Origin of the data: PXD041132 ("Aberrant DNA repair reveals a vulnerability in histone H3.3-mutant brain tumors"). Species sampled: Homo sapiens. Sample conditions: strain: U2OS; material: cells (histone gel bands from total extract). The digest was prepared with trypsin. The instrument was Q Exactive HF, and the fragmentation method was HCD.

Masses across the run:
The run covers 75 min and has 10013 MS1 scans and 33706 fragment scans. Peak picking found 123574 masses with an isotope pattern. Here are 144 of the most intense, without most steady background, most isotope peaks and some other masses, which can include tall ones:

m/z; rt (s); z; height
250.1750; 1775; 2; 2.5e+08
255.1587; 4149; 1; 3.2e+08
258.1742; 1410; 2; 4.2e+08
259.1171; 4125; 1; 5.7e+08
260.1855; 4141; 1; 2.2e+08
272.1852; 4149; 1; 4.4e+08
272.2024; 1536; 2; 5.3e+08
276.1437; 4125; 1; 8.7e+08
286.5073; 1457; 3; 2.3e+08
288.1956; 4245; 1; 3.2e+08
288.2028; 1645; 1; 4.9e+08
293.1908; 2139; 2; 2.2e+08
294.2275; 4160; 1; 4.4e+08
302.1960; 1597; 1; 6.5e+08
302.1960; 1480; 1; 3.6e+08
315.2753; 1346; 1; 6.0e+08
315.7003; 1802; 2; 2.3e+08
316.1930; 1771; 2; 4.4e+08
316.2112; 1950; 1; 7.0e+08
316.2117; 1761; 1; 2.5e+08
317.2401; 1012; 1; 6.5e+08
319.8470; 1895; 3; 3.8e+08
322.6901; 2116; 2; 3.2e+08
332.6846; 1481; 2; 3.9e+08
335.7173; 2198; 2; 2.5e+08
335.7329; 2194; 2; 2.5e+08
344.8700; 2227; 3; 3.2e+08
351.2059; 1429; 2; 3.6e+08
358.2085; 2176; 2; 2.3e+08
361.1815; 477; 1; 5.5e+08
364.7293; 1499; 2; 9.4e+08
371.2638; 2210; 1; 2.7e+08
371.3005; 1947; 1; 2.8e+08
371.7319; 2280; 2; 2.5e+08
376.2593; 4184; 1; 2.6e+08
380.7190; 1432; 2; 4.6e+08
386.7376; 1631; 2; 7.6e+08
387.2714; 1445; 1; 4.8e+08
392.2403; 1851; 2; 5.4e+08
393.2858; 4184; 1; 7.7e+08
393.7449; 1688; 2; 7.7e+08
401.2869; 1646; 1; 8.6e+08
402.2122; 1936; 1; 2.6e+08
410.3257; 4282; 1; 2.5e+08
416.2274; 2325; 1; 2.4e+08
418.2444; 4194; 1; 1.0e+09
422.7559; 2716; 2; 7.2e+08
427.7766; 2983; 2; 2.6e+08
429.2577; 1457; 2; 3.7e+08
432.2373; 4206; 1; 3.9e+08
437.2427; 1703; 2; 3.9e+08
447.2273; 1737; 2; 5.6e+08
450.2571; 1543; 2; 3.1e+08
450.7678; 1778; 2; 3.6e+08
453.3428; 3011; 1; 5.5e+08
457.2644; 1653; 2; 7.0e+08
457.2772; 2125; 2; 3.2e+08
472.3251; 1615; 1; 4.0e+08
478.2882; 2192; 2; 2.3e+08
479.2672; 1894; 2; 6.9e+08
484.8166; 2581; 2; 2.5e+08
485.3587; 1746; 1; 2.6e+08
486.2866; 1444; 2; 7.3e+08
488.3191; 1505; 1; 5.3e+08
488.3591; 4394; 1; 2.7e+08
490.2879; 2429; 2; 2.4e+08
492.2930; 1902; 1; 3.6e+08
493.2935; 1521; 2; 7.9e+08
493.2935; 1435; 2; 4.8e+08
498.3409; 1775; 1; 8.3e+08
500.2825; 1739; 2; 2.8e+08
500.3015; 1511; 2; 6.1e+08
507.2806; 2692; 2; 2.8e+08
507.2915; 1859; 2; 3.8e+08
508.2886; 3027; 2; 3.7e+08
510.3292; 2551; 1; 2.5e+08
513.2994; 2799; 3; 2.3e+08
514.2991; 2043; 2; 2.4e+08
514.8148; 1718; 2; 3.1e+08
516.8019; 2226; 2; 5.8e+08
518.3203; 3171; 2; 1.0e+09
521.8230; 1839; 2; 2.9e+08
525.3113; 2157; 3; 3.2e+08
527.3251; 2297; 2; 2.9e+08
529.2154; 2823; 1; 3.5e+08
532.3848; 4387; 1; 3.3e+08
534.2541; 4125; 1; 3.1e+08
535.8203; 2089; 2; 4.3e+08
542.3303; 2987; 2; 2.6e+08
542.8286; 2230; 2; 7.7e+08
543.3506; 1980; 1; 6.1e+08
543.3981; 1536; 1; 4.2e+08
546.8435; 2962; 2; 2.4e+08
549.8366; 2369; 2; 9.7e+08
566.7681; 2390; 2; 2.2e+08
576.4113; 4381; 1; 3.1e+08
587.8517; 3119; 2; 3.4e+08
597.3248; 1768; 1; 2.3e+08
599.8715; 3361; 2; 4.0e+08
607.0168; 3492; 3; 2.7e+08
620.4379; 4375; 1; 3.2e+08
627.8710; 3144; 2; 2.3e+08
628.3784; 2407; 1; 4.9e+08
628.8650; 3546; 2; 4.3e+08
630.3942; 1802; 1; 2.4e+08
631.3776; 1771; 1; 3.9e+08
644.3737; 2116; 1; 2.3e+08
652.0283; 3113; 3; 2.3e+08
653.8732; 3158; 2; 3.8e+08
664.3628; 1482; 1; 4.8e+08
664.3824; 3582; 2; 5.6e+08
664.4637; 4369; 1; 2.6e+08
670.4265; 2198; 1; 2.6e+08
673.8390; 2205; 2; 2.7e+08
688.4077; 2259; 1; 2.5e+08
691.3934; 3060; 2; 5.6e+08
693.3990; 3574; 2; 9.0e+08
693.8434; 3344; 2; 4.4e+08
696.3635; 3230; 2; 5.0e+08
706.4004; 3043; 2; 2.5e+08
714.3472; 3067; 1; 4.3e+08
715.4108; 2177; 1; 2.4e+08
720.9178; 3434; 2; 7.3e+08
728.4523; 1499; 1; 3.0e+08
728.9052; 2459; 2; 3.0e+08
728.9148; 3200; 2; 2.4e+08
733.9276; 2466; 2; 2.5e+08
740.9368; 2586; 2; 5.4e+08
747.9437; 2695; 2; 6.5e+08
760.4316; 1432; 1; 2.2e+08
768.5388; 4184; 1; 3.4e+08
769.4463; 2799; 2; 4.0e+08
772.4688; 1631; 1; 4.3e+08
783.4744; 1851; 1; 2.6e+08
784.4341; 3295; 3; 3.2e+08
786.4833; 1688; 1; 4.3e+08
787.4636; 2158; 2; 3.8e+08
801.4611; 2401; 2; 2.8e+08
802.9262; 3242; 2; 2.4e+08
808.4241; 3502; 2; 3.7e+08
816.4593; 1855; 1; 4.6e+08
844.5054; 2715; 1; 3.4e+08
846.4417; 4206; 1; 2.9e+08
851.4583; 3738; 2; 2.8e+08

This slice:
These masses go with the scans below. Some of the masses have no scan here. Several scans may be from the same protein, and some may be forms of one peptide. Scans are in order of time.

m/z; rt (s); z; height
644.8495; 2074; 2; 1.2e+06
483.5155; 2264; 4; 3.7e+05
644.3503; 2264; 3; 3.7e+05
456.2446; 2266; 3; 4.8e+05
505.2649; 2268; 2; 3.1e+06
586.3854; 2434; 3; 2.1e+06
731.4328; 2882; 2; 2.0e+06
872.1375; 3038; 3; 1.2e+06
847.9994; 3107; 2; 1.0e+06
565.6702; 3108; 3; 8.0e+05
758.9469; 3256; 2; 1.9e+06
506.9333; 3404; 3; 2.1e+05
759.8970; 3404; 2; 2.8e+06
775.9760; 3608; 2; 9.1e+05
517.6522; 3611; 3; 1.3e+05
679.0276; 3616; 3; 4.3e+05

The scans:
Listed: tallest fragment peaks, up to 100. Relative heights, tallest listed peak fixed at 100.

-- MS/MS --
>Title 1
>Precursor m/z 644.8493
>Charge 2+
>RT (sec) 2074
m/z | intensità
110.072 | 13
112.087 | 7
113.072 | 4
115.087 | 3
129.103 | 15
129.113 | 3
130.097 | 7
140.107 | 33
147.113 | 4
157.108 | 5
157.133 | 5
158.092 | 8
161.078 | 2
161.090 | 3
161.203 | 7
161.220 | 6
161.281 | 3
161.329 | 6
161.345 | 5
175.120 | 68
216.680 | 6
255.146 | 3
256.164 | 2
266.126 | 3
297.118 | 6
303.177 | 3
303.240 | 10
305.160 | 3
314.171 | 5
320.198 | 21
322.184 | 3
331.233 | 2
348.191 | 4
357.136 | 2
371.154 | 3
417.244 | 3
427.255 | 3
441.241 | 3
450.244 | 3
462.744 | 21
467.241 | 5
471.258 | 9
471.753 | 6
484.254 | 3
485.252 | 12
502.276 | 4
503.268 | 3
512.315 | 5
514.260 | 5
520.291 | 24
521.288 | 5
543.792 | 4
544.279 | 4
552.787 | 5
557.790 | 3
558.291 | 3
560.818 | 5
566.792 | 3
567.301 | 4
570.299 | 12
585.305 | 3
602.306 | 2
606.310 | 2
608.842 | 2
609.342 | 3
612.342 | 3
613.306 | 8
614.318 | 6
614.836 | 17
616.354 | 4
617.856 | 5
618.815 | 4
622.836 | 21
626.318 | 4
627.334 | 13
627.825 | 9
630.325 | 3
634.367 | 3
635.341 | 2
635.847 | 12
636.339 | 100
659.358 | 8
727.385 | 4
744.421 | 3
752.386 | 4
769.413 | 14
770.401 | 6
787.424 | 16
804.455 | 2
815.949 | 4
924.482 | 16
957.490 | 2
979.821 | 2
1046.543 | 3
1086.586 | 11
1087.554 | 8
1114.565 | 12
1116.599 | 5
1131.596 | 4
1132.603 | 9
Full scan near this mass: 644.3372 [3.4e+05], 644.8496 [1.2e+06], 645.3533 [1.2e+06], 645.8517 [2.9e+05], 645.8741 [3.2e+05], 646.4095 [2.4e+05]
Possible sequences:
- K[+56.0262]YHQRPTFR (prob. 0.75)
- [+56.0262]-KYHQRPTFR (prob. 0.15)
Too few site-determining ions to place the modification firmly.
Marked peaks for the leading candidate:
m/z 175.120: y1
m/z 322.184: y2
m/z 520.291: y4
m/z 804.455: y6
m/z 471.258: y7^2
m/z 552.787: y8^2
m/z 348.191: b2
m/z 485.252: b3
m/z 613.306: b4
m/z 769.413: b5
m/z 484.254: b7^2
m/z 1114.565: b8
m/z 557.790: b8^2
m/z 157.108: y1-18
m/z 158.092: y1-17
m/z 305.160: y2-17
m/z 502.276: y4-18
m/z 503.268: y4-17
m/z 659.358: y5-17
m/z 787.424: y6-17
m/z 924.482: y7-17
m/z 462.744: y7-17^2
m/z 1087.554: y8-17
m/z 543.792: y8-18^2
m/z 544.279: y8-17^2
m/z 467.241: b3-18
m/z 752.386: b5-17
m/z 157.133: a1
m/z 320.198: a2
m/z 1086.586: a8
m/z 635.847: prec-18^2
m/z 636.339: prec-17^2
m/z 266.126: int HQ
m/z 110.072: immonium H
m/z 112.087: immonium R-17
m/z 129.113: immonium R
m/z 558.291: b8^2+i

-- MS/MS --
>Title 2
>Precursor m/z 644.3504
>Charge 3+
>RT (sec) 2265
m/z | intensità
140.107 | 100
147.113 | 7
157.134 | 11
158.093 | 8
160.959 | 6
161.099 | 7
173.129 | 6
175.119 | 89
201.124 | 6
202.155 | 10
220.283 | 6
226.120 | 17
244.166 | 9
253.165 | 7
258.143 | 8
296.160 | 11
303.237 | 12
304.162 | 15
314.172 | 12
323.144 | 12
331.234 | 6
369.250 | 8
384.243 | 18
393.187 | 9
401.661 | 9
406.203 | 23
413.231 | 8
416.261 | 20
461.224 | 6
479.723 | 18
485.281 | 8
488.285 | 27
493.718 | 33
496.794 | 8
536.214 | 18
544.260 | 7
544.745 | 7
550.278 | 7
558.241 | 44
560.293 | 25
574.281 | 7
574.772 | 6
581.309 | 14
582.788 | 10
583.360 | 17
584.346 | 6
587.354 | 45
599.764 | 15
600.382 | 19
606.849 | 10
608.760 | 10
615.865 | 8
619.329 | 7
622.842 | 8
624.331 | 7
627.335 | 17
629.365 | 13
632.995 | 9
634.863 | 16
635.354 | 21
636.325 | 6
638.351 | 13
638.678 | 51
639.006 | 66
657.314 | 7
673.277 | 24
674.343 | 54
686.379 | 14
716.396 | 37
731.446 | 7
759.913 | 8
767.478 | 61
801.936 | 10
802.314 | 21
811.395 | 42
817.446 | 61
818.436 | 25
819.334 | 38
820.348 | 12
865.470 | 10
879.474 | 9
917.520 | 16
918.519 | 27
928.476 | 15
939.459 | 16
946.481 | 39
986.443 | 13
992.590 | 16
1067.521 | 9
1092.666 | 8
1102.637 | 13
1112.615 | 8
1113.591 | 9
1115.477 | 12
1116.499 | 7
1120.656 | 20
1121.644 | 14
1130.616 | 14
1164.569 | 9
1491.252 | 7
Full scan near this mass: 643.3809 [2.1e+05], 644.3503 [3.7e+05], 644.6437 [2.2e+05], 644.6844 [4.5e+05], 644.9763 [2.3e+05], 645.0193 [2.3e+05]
Possible sequences:
- IRK[+56.0262]EK[+56.0262]PQQHNFTHR (prob. 0.85)
Marked peaks:
m/z 175.119: y1
m/z 413.231: y3
m/z 560.293: y4
m/z 674.343: y5
m/z 811.395: y6
m/z 406.203: y6^2
m/z 939.459: y7
m/z 1067.521: y8
m/z 1164.569: y9
m/z 582.788: y9^2
m/z 583.360: b4
m/z 767.478: b5
m/z 384.243: b5^2
m/z 992.590: b7
m/z 496.794: b7^2
m/z 1120.656: b8
m/z 629.365: b9^2
m/z 686.379: b10^2
m/z 759.913: b11^2
m/z 158.093: y1-17
m/z 657.314: y5-17
m/z 461.224: y7-18^2
m/z 574.281: y9-17^2
m/z 253.165: b2-17
m/z 488.285: b7-17^2
m/z 1102.637: b8-18
m/z 801.936: b12-17^2
m/z 638.351: prec-18^3
m/z 638.678: prec-17^3
m/z 639.006: prec-17^3+i

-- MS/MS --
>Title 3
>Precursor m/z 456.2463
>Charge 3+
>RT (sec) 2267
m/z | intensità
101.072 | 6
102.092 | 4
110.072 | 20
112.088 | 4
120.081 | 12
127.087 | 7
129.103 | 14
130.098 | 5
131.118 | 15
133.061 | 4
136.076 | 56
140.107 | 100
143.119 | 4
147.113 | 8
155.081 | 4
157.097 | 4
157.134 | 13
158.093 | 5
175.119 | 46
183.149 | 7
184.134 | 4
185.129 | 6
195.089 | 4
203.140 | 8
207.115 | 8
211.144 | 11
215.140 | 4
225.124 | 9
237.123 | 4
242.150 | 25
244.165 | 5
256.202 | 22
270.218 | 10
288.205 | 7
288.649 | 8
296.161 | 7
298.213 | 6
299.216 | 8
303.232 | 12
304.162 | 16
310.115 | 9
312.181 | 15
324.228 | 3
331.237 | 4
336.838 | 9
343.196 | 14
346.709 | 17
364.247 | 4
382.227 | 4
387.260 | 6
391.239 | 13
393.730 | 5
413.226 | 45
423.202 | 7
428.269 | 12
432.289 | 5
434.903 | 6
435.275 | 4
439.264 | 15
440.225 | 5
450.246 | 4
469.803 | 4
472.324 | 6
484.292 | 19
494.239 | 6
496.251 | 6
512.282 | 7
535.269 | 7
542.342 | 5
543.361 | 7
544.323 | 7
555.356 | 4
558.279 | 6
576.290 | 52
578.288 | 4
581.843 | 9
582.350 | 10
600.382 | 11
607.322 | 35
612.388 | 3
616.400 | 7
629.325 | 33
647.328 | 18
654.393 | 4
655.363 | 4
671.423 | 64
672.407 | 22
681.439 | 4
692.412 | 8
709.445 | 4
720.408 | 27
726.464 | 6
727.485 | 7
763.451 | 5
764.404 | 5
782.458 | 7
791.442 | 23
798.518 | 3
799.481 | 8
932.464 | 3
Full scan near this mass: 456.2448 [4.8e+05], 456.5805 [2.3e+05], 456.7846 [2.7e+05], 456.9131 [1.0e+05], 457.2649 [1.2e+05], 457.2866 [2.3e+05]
Possible sequences:
- K[+56.0262]LHGDLAYTHR (prob. 0.75)
- [+56.0262]-KLHGDLAYTHR (prob. 0.10)
Too few site-determining ions to place the modification firmly.
Marked peaks for the leading candidate:
m/z 175.119: y1
m/z 312.181: y2
m/z 413.226: y3
m/z 207.115: y3^2
m/z 576.290: y4
m/z 288.649: y4^2
m/z 647.328: y5
m/z 932.464: y8
m/z 535.269: y9^2
m/z 298.213: b2
m/z 435.275: b3
m/z 607.322: b5
m/z 304.162: b5^2
m/z 720.408: b6
m/z 791.442: b7
m/z 158.093: y1-17
m/z 558.279: y4-18
m/z 629.325: y5-18
m/z 157.134: a1
m/z 270.218: a2
m/z 692.412: a6
m/z 763.451: a7
m/z 450.246: prec-18^3
m/z 310.115: int HGD
m/z 423.202: int LHGD
m/z 110.072: immonium H
m/z 112.088: immonium R-17
m/z 136.076: immonium Y

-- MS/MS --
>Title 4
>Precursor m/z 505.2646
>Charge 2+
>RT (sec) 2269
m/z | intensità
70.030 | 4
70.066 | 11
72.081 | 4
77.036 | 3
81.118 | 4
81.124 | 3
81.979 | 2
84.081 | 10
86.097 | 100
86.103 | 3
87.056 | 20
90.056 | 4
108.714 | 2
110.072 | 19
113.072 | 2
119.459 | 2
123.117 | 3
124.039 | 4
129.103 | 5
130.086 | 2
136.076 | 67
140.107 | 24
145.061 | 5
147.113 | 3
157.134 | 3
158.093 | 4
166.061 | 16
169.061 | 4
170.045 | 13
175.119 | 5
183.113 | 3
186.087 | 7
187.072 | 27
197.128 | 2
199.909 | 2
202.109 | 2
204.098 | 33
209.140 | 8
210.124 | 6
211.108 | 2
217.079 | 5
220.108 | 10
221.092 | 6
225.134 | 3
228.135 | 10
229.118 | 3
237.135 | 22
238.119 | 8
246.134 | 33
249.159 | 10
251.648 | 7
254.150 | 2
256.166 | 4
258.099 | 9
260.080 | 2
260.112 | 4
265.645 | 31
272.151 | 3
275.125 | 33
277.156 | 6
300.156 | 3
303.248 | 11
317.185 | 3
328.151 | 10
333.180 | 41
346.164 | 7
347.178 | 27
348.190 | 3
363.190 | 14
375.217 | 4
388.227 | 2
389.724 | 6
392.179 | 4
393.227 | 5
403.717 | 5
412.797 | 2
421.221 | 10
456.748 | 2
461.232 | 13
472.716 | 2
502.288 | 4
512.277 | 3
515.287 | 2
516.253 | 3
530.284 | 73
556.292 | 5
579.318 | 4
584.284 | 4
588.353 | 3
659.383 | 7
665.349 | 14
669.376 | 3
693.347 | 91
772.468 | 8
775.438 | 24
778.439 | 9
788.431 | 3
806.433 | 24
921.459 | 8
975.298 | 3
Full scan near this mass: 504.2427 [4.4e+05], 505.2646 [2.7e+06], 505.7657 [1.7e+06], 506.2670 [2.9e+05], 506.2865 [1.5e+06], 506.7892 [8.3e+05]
Possible sequences:
- HHAK[+56.0262]YLNA (prob. 0.90)
Marked peaks:
m/z 90.056: y1
m/z 204.098: y2
m/z 317.185: y3
m/z 275.125: b2
m/z 346.164: b3
m/z 530.284: b4
m/z 265.645: b4^2
m/z 693.347: b5
m/z 347.178: b5^2
m/z 806.433: b6
m/z 403.717: b6^2
m/z 186.087: y2-18
m/z 187.072: y2-17
m/z 300.156: y3-17
m/z 328.151: b3-18
m/z 512.277: b4-18
m/z 788.431: b6-18
m/z 502.288: a4
m/z 665.349: a5
m/z 778.439: a6
m/z 228.135: int LN
m/z 249.159: int YL-28
m/z 256.166: int AK[+56.0262]
m/z 277.156: int YL
m/z 348.190: int K[+56.0262]Y
m/z 393.227: int HAK[+56.0262]
m/z 556.292: int HAK[+56.0262]Y
m/z 86.097: immonium L/I
m/z 87.056: immonium N
m/z 110.072: immonium H
m/z 136.076: immonium Y

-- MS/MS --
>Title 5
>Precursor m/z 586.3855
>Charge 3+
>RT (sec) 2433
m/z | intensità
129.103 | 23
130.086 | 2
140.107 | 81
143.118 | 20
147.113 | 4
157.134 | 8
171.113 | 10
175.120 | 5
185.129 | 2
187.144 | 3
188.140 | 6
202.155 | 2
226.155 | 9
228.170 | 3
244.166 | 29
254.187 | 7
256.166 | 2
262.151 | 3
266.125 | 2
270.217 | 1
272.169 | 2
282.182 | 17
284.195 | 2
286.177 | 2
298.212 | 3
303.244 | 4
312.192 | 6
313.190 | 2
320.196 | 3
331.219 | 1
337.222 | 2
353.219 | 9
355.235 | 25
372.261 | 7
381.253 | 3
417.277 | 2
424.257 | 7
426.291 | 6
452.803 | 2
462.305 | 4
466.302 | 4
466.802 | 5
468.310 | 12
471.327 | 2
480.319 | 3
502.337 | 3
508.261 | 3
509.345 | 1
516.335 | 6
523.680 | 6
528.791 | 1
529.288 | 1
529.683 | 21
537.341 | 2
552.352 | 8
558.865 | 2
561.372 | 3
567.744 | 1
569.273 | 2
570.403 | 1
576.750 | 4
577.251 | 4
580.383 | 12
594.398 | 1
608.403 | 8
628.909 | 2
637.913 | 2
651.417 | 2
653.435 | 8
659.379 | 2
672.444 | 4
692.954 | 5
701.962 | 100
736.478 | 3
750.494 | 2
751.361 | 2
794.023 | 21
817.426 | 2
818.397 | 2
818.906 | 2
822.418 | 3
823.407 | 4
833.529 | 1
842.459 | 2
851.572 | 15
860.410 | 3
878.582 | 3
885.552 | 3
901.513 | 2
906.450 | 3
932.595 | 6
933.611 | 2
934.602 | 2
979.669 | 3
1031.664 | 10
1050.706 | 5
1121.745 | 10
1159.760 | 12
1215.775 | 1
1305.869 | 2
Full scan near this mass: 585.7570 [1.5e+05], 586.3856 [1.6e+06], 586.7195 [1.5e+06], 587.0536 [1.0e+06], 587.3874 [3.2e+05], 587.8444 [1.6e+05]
Possible sequences: no reliable match

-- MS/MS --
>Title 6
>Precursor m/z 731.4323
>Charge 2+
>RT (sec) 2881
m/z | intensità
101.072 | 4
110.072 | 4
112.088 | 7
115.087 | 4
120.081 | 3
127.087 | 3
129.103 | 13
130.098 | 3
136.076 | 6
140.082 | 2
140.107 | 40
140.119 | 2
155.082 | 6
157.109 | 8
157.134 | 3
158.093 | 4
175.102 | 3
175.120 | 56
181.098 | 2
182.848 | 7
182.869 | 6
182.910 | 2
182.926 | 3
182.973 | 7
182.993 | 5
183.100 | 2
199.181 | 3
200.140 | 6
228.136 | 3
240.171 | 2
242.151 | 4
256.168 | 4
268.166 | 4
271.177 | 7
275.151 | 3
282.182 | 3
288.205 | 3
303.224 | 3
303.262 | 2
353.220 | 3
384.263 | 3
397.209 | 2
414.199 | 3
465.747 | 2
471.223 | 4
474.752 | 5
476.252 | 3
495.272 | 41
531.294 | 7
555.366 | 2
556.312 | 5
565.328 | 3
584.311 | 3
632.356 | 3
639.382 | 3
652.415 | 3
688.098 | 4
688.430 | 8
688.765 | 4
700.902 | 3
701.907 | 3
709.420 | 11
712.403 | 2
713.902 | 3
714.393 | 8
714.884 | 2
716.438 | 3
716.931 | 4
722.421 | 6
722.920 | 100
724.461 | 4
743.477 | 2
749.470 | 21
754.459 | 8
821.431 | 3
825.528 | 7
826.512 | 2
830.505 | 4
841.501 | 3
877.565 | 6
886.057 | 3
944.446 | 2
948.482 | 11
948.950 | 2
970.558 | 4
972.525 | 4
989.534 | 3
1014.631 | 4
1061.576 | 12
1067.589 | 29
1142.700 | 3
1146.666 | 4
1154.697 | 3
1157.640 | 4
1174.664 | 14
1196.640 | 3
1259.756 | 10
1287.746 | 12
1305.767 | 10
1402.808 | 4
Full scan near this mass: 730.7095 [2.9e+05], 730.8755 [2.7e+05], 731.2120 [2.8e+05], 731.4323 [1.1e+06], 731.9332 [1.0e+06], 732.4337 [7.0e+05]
Possible sequences:
- K[+56.0262]GGDGIKPPPIIGR at M+1 (prob. 0.65)
Marked peaks:
m/z 175.120: y1
m/z 555.366: y5
m/z 652.415: y6
m/z 749.470: y7
m/z 877.565: y8
m/z 242.151: b2
m/z 414.199: b4
m/z 471.223: b5
m/z 584.311: b6
m/z 712.403: b7
m/z 157.109: y1-18
m/z 158.093: y1-17
m/z 157.134: a1
m/z 271.177: a3
m/z 556.312: a6
m/z 722.421: prec-17^2
m/z 112.088: immonium R-17
m/z 722.920: prec-17^2+i

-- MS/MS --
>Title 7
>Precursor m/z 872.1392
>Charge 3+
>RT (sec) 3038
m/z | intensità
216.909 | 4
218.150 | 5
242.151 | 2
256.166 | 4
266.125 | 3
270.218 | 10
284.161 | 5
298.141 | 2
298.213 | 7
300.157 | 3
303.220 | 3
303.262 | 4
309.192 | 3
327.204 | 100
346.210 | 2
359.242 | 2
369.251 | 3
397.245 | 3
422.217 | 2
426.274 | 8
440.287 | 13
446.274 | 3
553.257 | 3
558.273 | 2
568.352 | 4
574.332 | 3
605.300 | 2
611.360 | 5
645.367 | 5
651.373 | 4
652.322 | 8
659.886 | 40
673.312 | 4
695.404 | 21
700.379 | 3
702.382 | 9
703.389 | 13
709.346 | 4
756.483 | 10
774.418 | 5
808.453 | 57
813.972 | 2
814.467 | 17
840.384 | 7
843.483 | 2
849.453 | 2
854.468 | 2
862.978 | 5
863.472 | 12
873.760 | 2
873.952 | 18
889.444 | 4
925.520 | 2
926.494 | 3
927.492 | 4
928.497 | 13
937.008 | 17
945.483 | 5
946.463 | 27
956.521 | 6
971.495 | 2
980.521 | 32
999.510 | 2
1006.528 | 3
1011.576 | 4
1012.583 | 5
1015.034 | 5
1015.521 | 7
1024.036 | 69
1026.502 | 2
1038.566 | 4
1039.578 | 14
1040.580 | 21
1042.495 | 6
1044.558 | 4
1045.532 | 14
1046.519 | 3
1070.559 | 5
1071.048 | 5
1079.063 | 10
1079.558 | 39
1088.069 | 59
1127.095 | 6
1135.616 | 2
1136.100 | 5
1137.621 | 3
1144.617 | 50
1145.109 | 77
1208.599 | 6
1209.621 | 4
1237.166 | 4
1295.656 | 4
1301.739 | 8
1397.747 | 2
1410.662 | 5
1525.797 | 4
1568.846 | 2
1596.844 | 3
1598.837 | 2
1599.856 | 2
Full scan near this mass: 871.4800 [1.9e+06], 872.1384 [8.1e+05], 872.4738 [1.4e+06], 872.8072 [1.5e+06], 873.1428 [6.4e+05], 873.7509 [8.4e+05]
Possible sequences:
- AAK[+56.0262]LQSSQEPEAPPPRDVALLQGR (prob. 0.40)
Marked peaks:
m/z 756.483: y7
m/z 611.360: y11^2
m/z 659.886: y12^2
m/z 695.404: y13^2
m/z 808.453: y15^2
m/z 937.008: y17^2
m/z 980.521: y18^2
m/z 1024.036: y19^2
m/z 1088.069: y20^2
m/z 1144.617: y21^2
m/z 327.204: b3
m/z 440.287: b4
m/z 568.352: b5
m/z 999.510: b9
m/z 1015.034: b19^2
m/z 854.468: y8-17
m/z 1301.739: y12-17
m/z 651.373: y12-17^2
m/z 928.497: y17-17^2
m/z 1015.521: y19-17^2
m/z 1079.063: y20-18^2
m/z 1135.616: y21-18^2
m/z 1136.100: y21-17^2
m/z 309.192: b3-18
m/z 1079.558: b10-17
m/z 1208.599: b11-17
m/z 242.151: int LQ
m/z 256.166: int AK[+56.0262]
m/z 270.218: int K[+56.0262]L-28
m/z 298.141: int PEA
m/z 298.213: int K[+56.0262]L
m/z 369.251: int AK[+56.0262]L
m/z 426.274: int K[+56.0262]LQ
m/z 1145.109: y21^2+i

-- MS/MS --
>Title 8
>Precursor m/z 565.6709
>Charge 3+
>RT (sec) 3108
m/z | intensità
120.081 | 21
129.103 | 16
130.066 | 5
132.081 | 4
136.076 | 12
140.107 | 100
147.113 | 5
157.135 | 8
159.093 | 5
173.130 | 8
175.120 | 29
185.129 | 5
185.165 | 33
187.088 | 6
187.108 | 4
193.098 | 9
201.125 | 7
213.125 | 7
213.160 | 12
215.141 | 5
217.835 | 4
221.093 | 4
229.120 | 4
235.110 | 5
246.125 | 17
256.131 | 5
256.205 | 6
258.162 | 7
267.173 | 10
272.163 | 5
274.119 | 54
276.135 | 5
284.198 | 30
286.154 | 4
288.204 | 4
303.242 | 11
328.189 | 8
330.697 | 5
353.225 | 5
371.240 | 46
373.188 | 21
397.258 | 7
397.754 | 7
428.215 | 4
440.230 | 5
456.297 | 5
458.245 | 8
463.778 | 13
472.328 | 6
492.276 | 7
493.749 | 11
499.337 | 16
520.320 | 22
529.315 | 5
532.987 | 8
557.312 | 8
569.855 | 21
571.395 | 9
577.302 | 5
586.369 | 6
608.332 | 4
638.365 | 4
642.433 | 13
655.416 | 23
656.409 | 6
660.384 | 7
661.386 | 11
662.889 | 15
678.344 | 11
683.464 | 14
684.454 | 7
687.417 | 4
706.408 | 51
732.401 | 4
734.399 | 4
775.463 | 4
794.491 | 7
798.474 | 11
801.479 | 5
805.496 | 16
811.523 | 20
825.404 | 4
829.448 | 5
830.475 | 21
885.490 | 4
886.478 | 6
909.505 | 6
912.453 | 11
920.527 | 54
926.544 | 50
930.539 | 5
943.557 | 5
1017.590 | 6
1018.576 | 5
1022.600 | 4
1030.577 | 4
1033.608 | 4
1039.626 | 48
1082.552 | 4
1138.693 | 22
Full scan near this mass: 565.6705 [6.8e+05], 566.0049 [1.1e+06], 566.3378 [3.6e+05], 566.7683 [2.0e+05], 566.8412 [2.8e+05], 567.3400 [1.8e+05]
Possible sequences:
- VK[+56.0262]SWVIDQK[+56.0262]KPVR (prob. 0.90)
Marked peaks:
m/z 175.120: y1
m/z 371.240: y3
m/z 499.337: y4
m/z 683.464: y5
m/z 811.523: y6
m/z 926.544: y7
m/z 463.778: y7^2
m/z 1039.626: y8
m/z 520.320: y8^2
m/z 1138.693: y9
m/z 569.855: y9^2
m/z 706.408: y11^2
m/z 798.474: y12^2
m/z 284.198: b2
m/z 557.312: b4
m/z 662.889: b10^2
m/z 794.491: y6-17
m/z 397.754: y6-17^2
m/z 909.505: y7-17
m/z 1022.600: y8-17
m/z 267.173: b2-17
m/z 353.225: b3-18
m/z 638.365: b5-18
m/z 256.205: a2
m/z 529.315: a4
m/z 328.189: int VID
m/z 373.188: int SWV
m/z 428.215: int DQK[+56.0262]
m/z 440.230: int K[+56.0262]SW-18
m/z 458.245: int K[+56.0262]SW
m/z 159.093: immonium W

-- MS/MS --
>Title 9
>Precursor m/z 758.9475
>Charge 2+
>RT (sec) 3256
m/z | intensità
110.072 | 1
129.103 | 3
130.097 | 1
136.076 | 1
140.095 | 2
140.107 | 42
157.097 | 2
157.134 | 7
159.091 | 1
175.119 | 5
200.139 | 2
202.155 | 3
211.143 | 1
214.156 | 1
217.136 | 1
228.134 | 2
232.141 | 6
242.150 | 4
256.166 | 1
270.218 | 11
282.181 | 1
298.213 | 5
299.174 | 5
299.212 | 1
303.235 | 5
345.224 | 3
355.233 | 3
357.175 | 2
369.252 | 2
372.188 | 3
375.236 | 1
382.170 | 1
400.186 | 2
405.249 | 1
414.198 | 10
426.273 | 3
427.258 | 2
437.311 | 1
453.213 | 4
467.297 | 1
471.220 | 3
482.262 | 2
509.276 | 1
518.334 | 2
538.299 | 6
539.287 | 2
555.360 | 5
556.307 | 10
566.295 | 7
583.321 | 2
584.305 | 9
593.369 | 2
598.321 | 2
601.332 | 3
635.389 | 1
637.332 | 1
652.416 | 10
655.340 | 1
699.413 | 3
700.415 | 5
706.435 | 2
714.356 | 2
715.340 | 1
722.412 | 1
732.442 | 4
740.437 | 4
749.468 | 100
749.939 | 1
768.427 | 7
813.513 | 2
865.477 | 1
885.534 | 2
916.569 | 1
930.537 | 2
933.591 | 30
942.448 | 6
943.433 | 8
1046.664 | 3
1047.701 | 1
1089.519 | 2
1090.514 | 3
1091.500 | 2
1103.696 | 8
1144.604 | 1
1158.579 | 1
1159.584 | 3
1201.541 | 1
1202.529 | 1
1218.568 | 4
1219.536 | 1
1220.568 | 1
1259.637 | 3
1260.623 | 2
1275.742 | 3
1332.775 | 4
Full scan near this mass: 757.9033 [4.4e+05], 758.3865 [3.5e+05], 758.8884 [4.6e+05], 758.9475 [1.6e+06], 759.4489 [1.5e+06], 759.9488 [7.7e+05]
Possible sequences:
- K[+56.0262]GGDGIK[+56.0262]PPPIIGR (prob. 0.90)
Marked peaks:
m/z 175.119: y1
m/z 232.141: y2
m/z 345.224: y3
m/z 555.360: y5
m/z 652.416: y6
m/z 749.468: y7
m/z 375.236: y7^2
m/z 933.591: y8
m/z 467.297: y8^2
m/z 1046.664: y9
m/z 1103.696: y10
m/z 1275.742: y12
m/z 1332.775: y13
m/z 242.150: b2
m/z 299.174: b3
m/z 414.198: b4
m/z 471.220: b5
m/z 584.305: b6
m/z 768.427: b7
m/z 865.477: b8
m/z 635.389: y6-17
m/z 732.442: y7-17
m/z 916.569: y8-17
m/z 453.213: b5-18
m/z 566.295: b6-18
m/z 157.134: a1
m/z 214.156: a2
m/z 556.307: a6
m/z 749.939: prec-18^2
m/z 211.143: int PI
m/z 270.218: int IK[+56.0262]-28
m/z 282.181: int K[+56.0262]P
m/z 298.213: int IK[+56.0262]
m/z 355.233: int GIK[+56.0262]
m/z 405.249: int PPPI
m/z 518.334: int PPPII

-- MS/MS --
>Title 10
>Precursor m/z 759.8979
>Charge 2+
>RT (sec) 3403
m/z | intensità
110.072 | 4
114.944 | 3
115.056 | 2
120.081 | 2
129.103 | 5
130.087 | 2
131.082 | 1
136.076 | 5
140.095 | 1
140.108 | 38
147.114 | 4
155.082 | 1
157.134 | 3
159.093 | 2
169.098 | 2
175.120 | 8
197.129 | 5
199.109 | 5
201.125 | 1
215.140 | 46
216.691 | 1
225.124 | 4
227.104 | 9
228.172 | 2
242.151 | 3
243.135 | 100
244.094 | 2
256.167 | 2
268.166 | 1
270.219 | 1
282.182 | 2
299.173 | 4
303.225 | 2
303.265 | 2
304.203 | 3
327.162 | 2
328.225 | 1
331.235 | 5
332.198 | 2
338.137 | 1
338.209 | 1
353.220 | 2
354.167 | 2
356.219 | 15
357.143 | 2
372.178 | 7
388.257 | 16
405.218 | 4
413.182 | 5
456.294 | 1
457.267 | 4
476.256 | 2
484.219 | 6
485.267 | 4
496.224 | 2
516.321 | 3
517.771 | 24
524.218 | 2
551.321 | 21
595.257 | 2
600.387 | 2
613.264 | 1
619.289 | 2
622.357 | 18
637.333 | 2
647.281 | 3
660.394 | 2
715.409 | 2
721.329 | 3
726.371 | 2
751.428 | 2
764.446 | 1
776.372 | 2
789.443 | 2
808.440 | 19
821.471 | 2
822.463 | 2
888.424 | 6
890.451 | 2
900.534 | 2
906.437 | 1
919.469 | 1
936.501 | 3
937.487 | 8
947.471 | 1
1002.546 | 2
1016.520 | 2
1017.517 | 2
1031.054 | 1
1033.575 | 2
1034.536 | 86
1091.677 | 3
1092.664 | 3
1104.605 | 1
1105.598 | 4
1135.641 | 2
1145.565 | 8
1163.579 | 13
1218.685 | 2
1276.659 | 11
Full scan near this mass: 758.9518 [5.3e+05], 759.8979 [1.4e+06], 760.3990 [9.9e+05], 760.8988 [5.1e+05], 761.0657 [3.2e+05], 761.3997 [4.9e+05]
Possible sequences:
- LEIEPEWAYGK[+56.0262]K (prob. 0.90)
Marked peaks:
m/z 147.114: y1
m/z 331.235: y2
m/z 388.257: y3
m/z 551.321: y4
m/z 622.357: y5
m/z 808.440: y6
m/z 937.487: y7
m/z 1034.536: y8
m/z 517.771: y8^2
m/z 1163.579: y9
m/z 1276.659: y10
m/z 243.135: b2
m/z 356.219: b3
m/z 485.267: b4
m/z 129.103: y1-18
m/z 130.087: y1-17
m/z 919.469: y7-18
m/z 1016.520: y8-18
m/z 1017.517: y8-17
m/z 1145.565: y9-18
m/z 225.124: b2-18
m/z 338.209: b3-18
m/z 215.140: a2
m/z 328.225: a3
m/z 457.267: a4
m/z 199.109: int EP-28
m/z 227.104: int EP
m/z 242.151: int GK[+56.0262]
m/z 354.167: int EIE-18
m/z 372.178: int EIE
m/z 405.218: int YGK[+56.0262]
m/z 413.182: int PEW
m/z 476.256: int AYGK[+56.0262]
m/z 484.219: int PEWA
m/z 647.281: int PEWAY
m/z 136.076: immonium Y
m/z 159.093: immonium W

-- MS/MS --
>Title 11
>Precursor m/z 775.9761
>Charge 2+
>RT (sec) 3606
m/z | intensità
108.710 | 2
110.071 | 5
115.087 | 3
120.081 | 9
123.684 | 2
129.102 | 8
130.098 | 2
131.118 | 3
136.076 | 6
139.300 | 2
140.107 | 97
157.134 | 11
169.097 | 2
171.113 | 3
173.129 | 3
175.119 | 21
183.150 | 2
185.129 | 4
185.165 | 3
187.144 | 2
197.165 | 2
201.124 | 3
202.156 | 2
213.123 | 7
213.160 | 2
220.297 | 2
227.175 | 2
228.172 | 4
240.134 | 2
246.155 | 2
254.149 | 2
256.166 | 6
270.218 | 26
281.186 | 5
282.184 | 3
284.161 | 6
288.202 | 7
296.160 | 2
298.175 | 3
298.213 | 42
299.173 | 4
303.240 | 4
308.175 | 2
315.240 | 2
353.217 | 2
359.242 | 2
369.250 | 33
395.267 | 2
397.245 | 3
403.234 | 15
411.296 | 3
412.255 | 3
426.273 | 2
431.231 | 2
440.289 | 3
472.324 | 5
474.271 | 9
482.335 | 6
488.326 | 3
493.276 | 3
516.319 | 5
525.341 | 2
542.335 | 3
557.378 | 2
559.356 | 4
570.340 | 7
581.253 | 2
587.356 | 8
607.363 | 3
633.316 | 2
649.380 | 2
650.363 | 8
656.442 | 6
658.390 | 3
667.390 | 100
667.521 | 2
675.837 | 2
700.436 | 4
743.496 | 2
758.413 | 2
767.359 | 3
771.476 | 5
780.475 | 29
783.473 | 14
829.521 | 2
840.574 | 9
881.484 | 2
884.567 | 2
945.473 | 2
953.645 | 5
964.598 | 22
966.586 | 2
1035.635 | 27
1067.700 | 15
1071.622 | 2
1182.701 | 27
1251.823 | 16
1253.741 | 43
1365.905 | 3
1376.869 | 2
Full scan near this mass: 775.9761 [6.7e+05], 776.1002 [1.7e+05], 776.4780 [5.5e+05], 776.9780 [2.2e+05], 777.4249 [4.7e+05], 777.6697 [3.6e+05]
Possible sequences:
- LK[+56.0262]AFAK[+56.0262]LPPNALR (prob. 0.90)
Marked peaks:
m/z 175.119: y1
m/z 288.202: y2
m/z 359.242: y3
m/z 570.340: y5
m/z 667.390: y6
m/z 780.475: y7
m/z 964.598: y8
m/z 1035.635: y9
m/z 1182.701: y10
m/z 1253.741: y11
m/z 298.213: b2
m/z 369.250: b3
m/z 516.319: b4
m/z 587.356: b5
m/z 771.476: b6
m/z 884.567: b7
m/z 650.363: y6-17
m/z 281.186: b2-17
m/z 270.218: a2
m/z 488.326: a4
m/z 157.134: int AL-28
m/z 185.129: int AL
m/z 228.172: int K[+56.0262]A-28
m/z 256.166: int K[+56.0262]A
m/z 299.173: int NAL
m/z 395.267: int K[+56.0262]LP
m/z 403.234: int K[+56.0262]AF
m/z 474.271: int K[+56.0262]AFA
m/z 493.276: int PPNAL
m/z 120.081: immonium F

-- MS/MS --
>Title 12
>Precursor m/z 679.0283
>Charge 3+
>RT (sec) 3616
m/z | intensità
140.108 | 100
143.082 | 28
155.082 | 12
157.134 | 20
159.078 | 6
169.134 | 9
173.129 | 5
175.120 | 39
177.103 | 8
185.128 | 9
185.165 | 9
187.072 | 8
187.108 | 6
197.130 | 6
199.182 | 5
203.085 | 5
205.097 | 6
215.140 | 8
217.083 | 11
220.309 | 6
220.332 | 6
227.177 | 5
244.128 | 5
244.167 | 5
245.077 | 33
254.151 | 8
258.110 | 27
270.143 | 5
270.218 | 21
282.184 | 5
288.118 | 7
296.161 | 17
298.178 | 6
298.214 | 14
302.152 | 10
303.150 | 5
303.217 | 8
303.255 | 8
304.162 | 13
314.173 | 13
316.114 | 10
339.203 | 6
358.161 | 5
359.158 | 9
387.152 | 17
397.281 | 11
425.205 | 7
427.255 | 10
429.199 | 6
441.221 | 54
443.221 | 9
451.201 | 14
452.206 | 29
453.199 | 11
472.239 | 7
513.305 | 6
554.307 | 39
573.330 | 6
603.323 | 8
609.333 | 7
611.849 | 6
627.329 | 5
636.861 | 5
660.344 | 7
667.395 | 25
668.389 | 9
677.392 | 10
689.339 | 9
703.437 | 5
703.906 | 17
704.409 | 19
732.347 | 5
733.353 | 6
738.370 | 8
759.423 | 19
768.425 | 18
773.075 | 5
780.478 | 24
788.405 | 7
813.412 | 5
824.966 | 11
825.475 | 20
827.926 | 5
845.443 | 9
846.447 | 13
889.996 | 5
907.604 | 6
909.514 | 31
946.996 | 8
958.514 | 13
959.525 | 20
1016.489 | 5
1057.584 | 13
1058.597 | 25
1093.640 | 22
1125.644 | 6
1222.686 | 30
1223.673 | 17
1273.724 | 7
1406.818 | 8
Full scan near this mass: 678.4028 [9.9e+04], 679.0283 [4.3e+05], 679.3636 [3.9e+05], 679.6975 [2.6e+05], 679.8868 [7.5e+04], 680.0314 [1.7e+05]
Possible sequences:
- AADEIEK[+56.0262]EK[+56.0262]ELLIHER (prob. 0.90)
Marked peaks:
m/z 175.120: y1
m/z 304.162: y2
m/z 441.221: y3
m/z 554.307: y4
m/z 667.395: y5
m/z 780.478: y6
m/z 909.514: y7
m/z 1093.640: y8
m/z 1222.686: y9
m/z 611.849: y9^2
m/z 1406.818: y10
m/z 703.906: y10^2
m/z 768.425: y11^2
m/z 824.966: y12^2
m/z 946.996: y14^2
m/z 143.082: b2
m/z 258.110: b3
m/z 387.152: b4
m/z 813.412: b7
m/z 603.323: y9-17^2
m/z 759.423: y11-18^2
m/z 359.158: a4
m/z 316.114: int ADE
m/z 358.161: int DEI
m/z 427.255: int IEK[+56.0262]
m/z 429.199: int ADEI
m/z 704.409: y10^2+i
m/z 825.475: y12^2+i

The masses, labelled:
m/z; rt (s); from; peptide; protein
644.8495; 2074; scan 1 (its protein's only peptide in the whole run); K[+56.0262]YHQRPTFR (site uncertain); FLNB (rests on one peptide)
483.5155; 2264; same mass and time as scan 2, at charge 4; IRK[+56.0262]EK[+56.0262]PQQHNFTHR; TBL2
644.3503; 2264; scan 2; IRK[+56.0262]EK[+56.0262]PQQHNFTHR; TBL2
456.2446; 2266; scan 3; K[+56.0262]LHGDLAYTHR (site uncertain); SNX15
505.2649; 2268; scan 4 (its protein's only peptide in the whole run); HHAK[+56.0262]YLNA; ESD (rests on one peptide)
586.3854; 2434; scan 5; not assigned; -
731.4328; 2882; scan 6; K[+56.0262]GGDGIKPPPIIGR at M+1 (uncertain); OLA1, if the peptide is right
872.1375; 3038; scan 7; AAK[+56.0262]LQSSQEPEAPPPRDVALLQGR (only a guess); MAGED2, if the peptide is right
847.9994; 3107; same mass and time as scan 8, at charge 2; VK[+56.0262]SWVIDQK[+56.0262]KPVR; OLA1
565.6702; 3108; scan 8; VK[+56.0262]SWVIDQK[+56.0262]KPVR; OLA1
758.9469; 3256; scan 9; K[+56.0262]GGDGIK[+56.0262]PPPIIGR; OLA1
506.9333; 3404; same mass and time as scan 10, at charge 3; LEIEPEWAYGK[+56.0262]K; FKBP3
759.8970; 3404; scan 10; LEIEPEWAYGK[+56.0262]K; FKBP3
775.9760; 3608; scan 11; LK[+56.0262]AFAK[+56.0262]LPPNALR; ECI2
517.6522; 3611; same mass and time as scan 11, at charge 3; LK[+56.0262]AFAK[+56.0262]LPPNALR; ECI2
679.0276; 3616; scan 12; AADEIEK[+56.0262]EK[+56.0262]ELLIHER; OTULIN

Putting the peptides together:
- Scans 8 and 9: 2 peptides of Obg-like ATPase 1 (OLA1, Q9NTK5). These scans cover residues 5-18 and 189-201 of its 396 residues. Scan 6 may belong here too.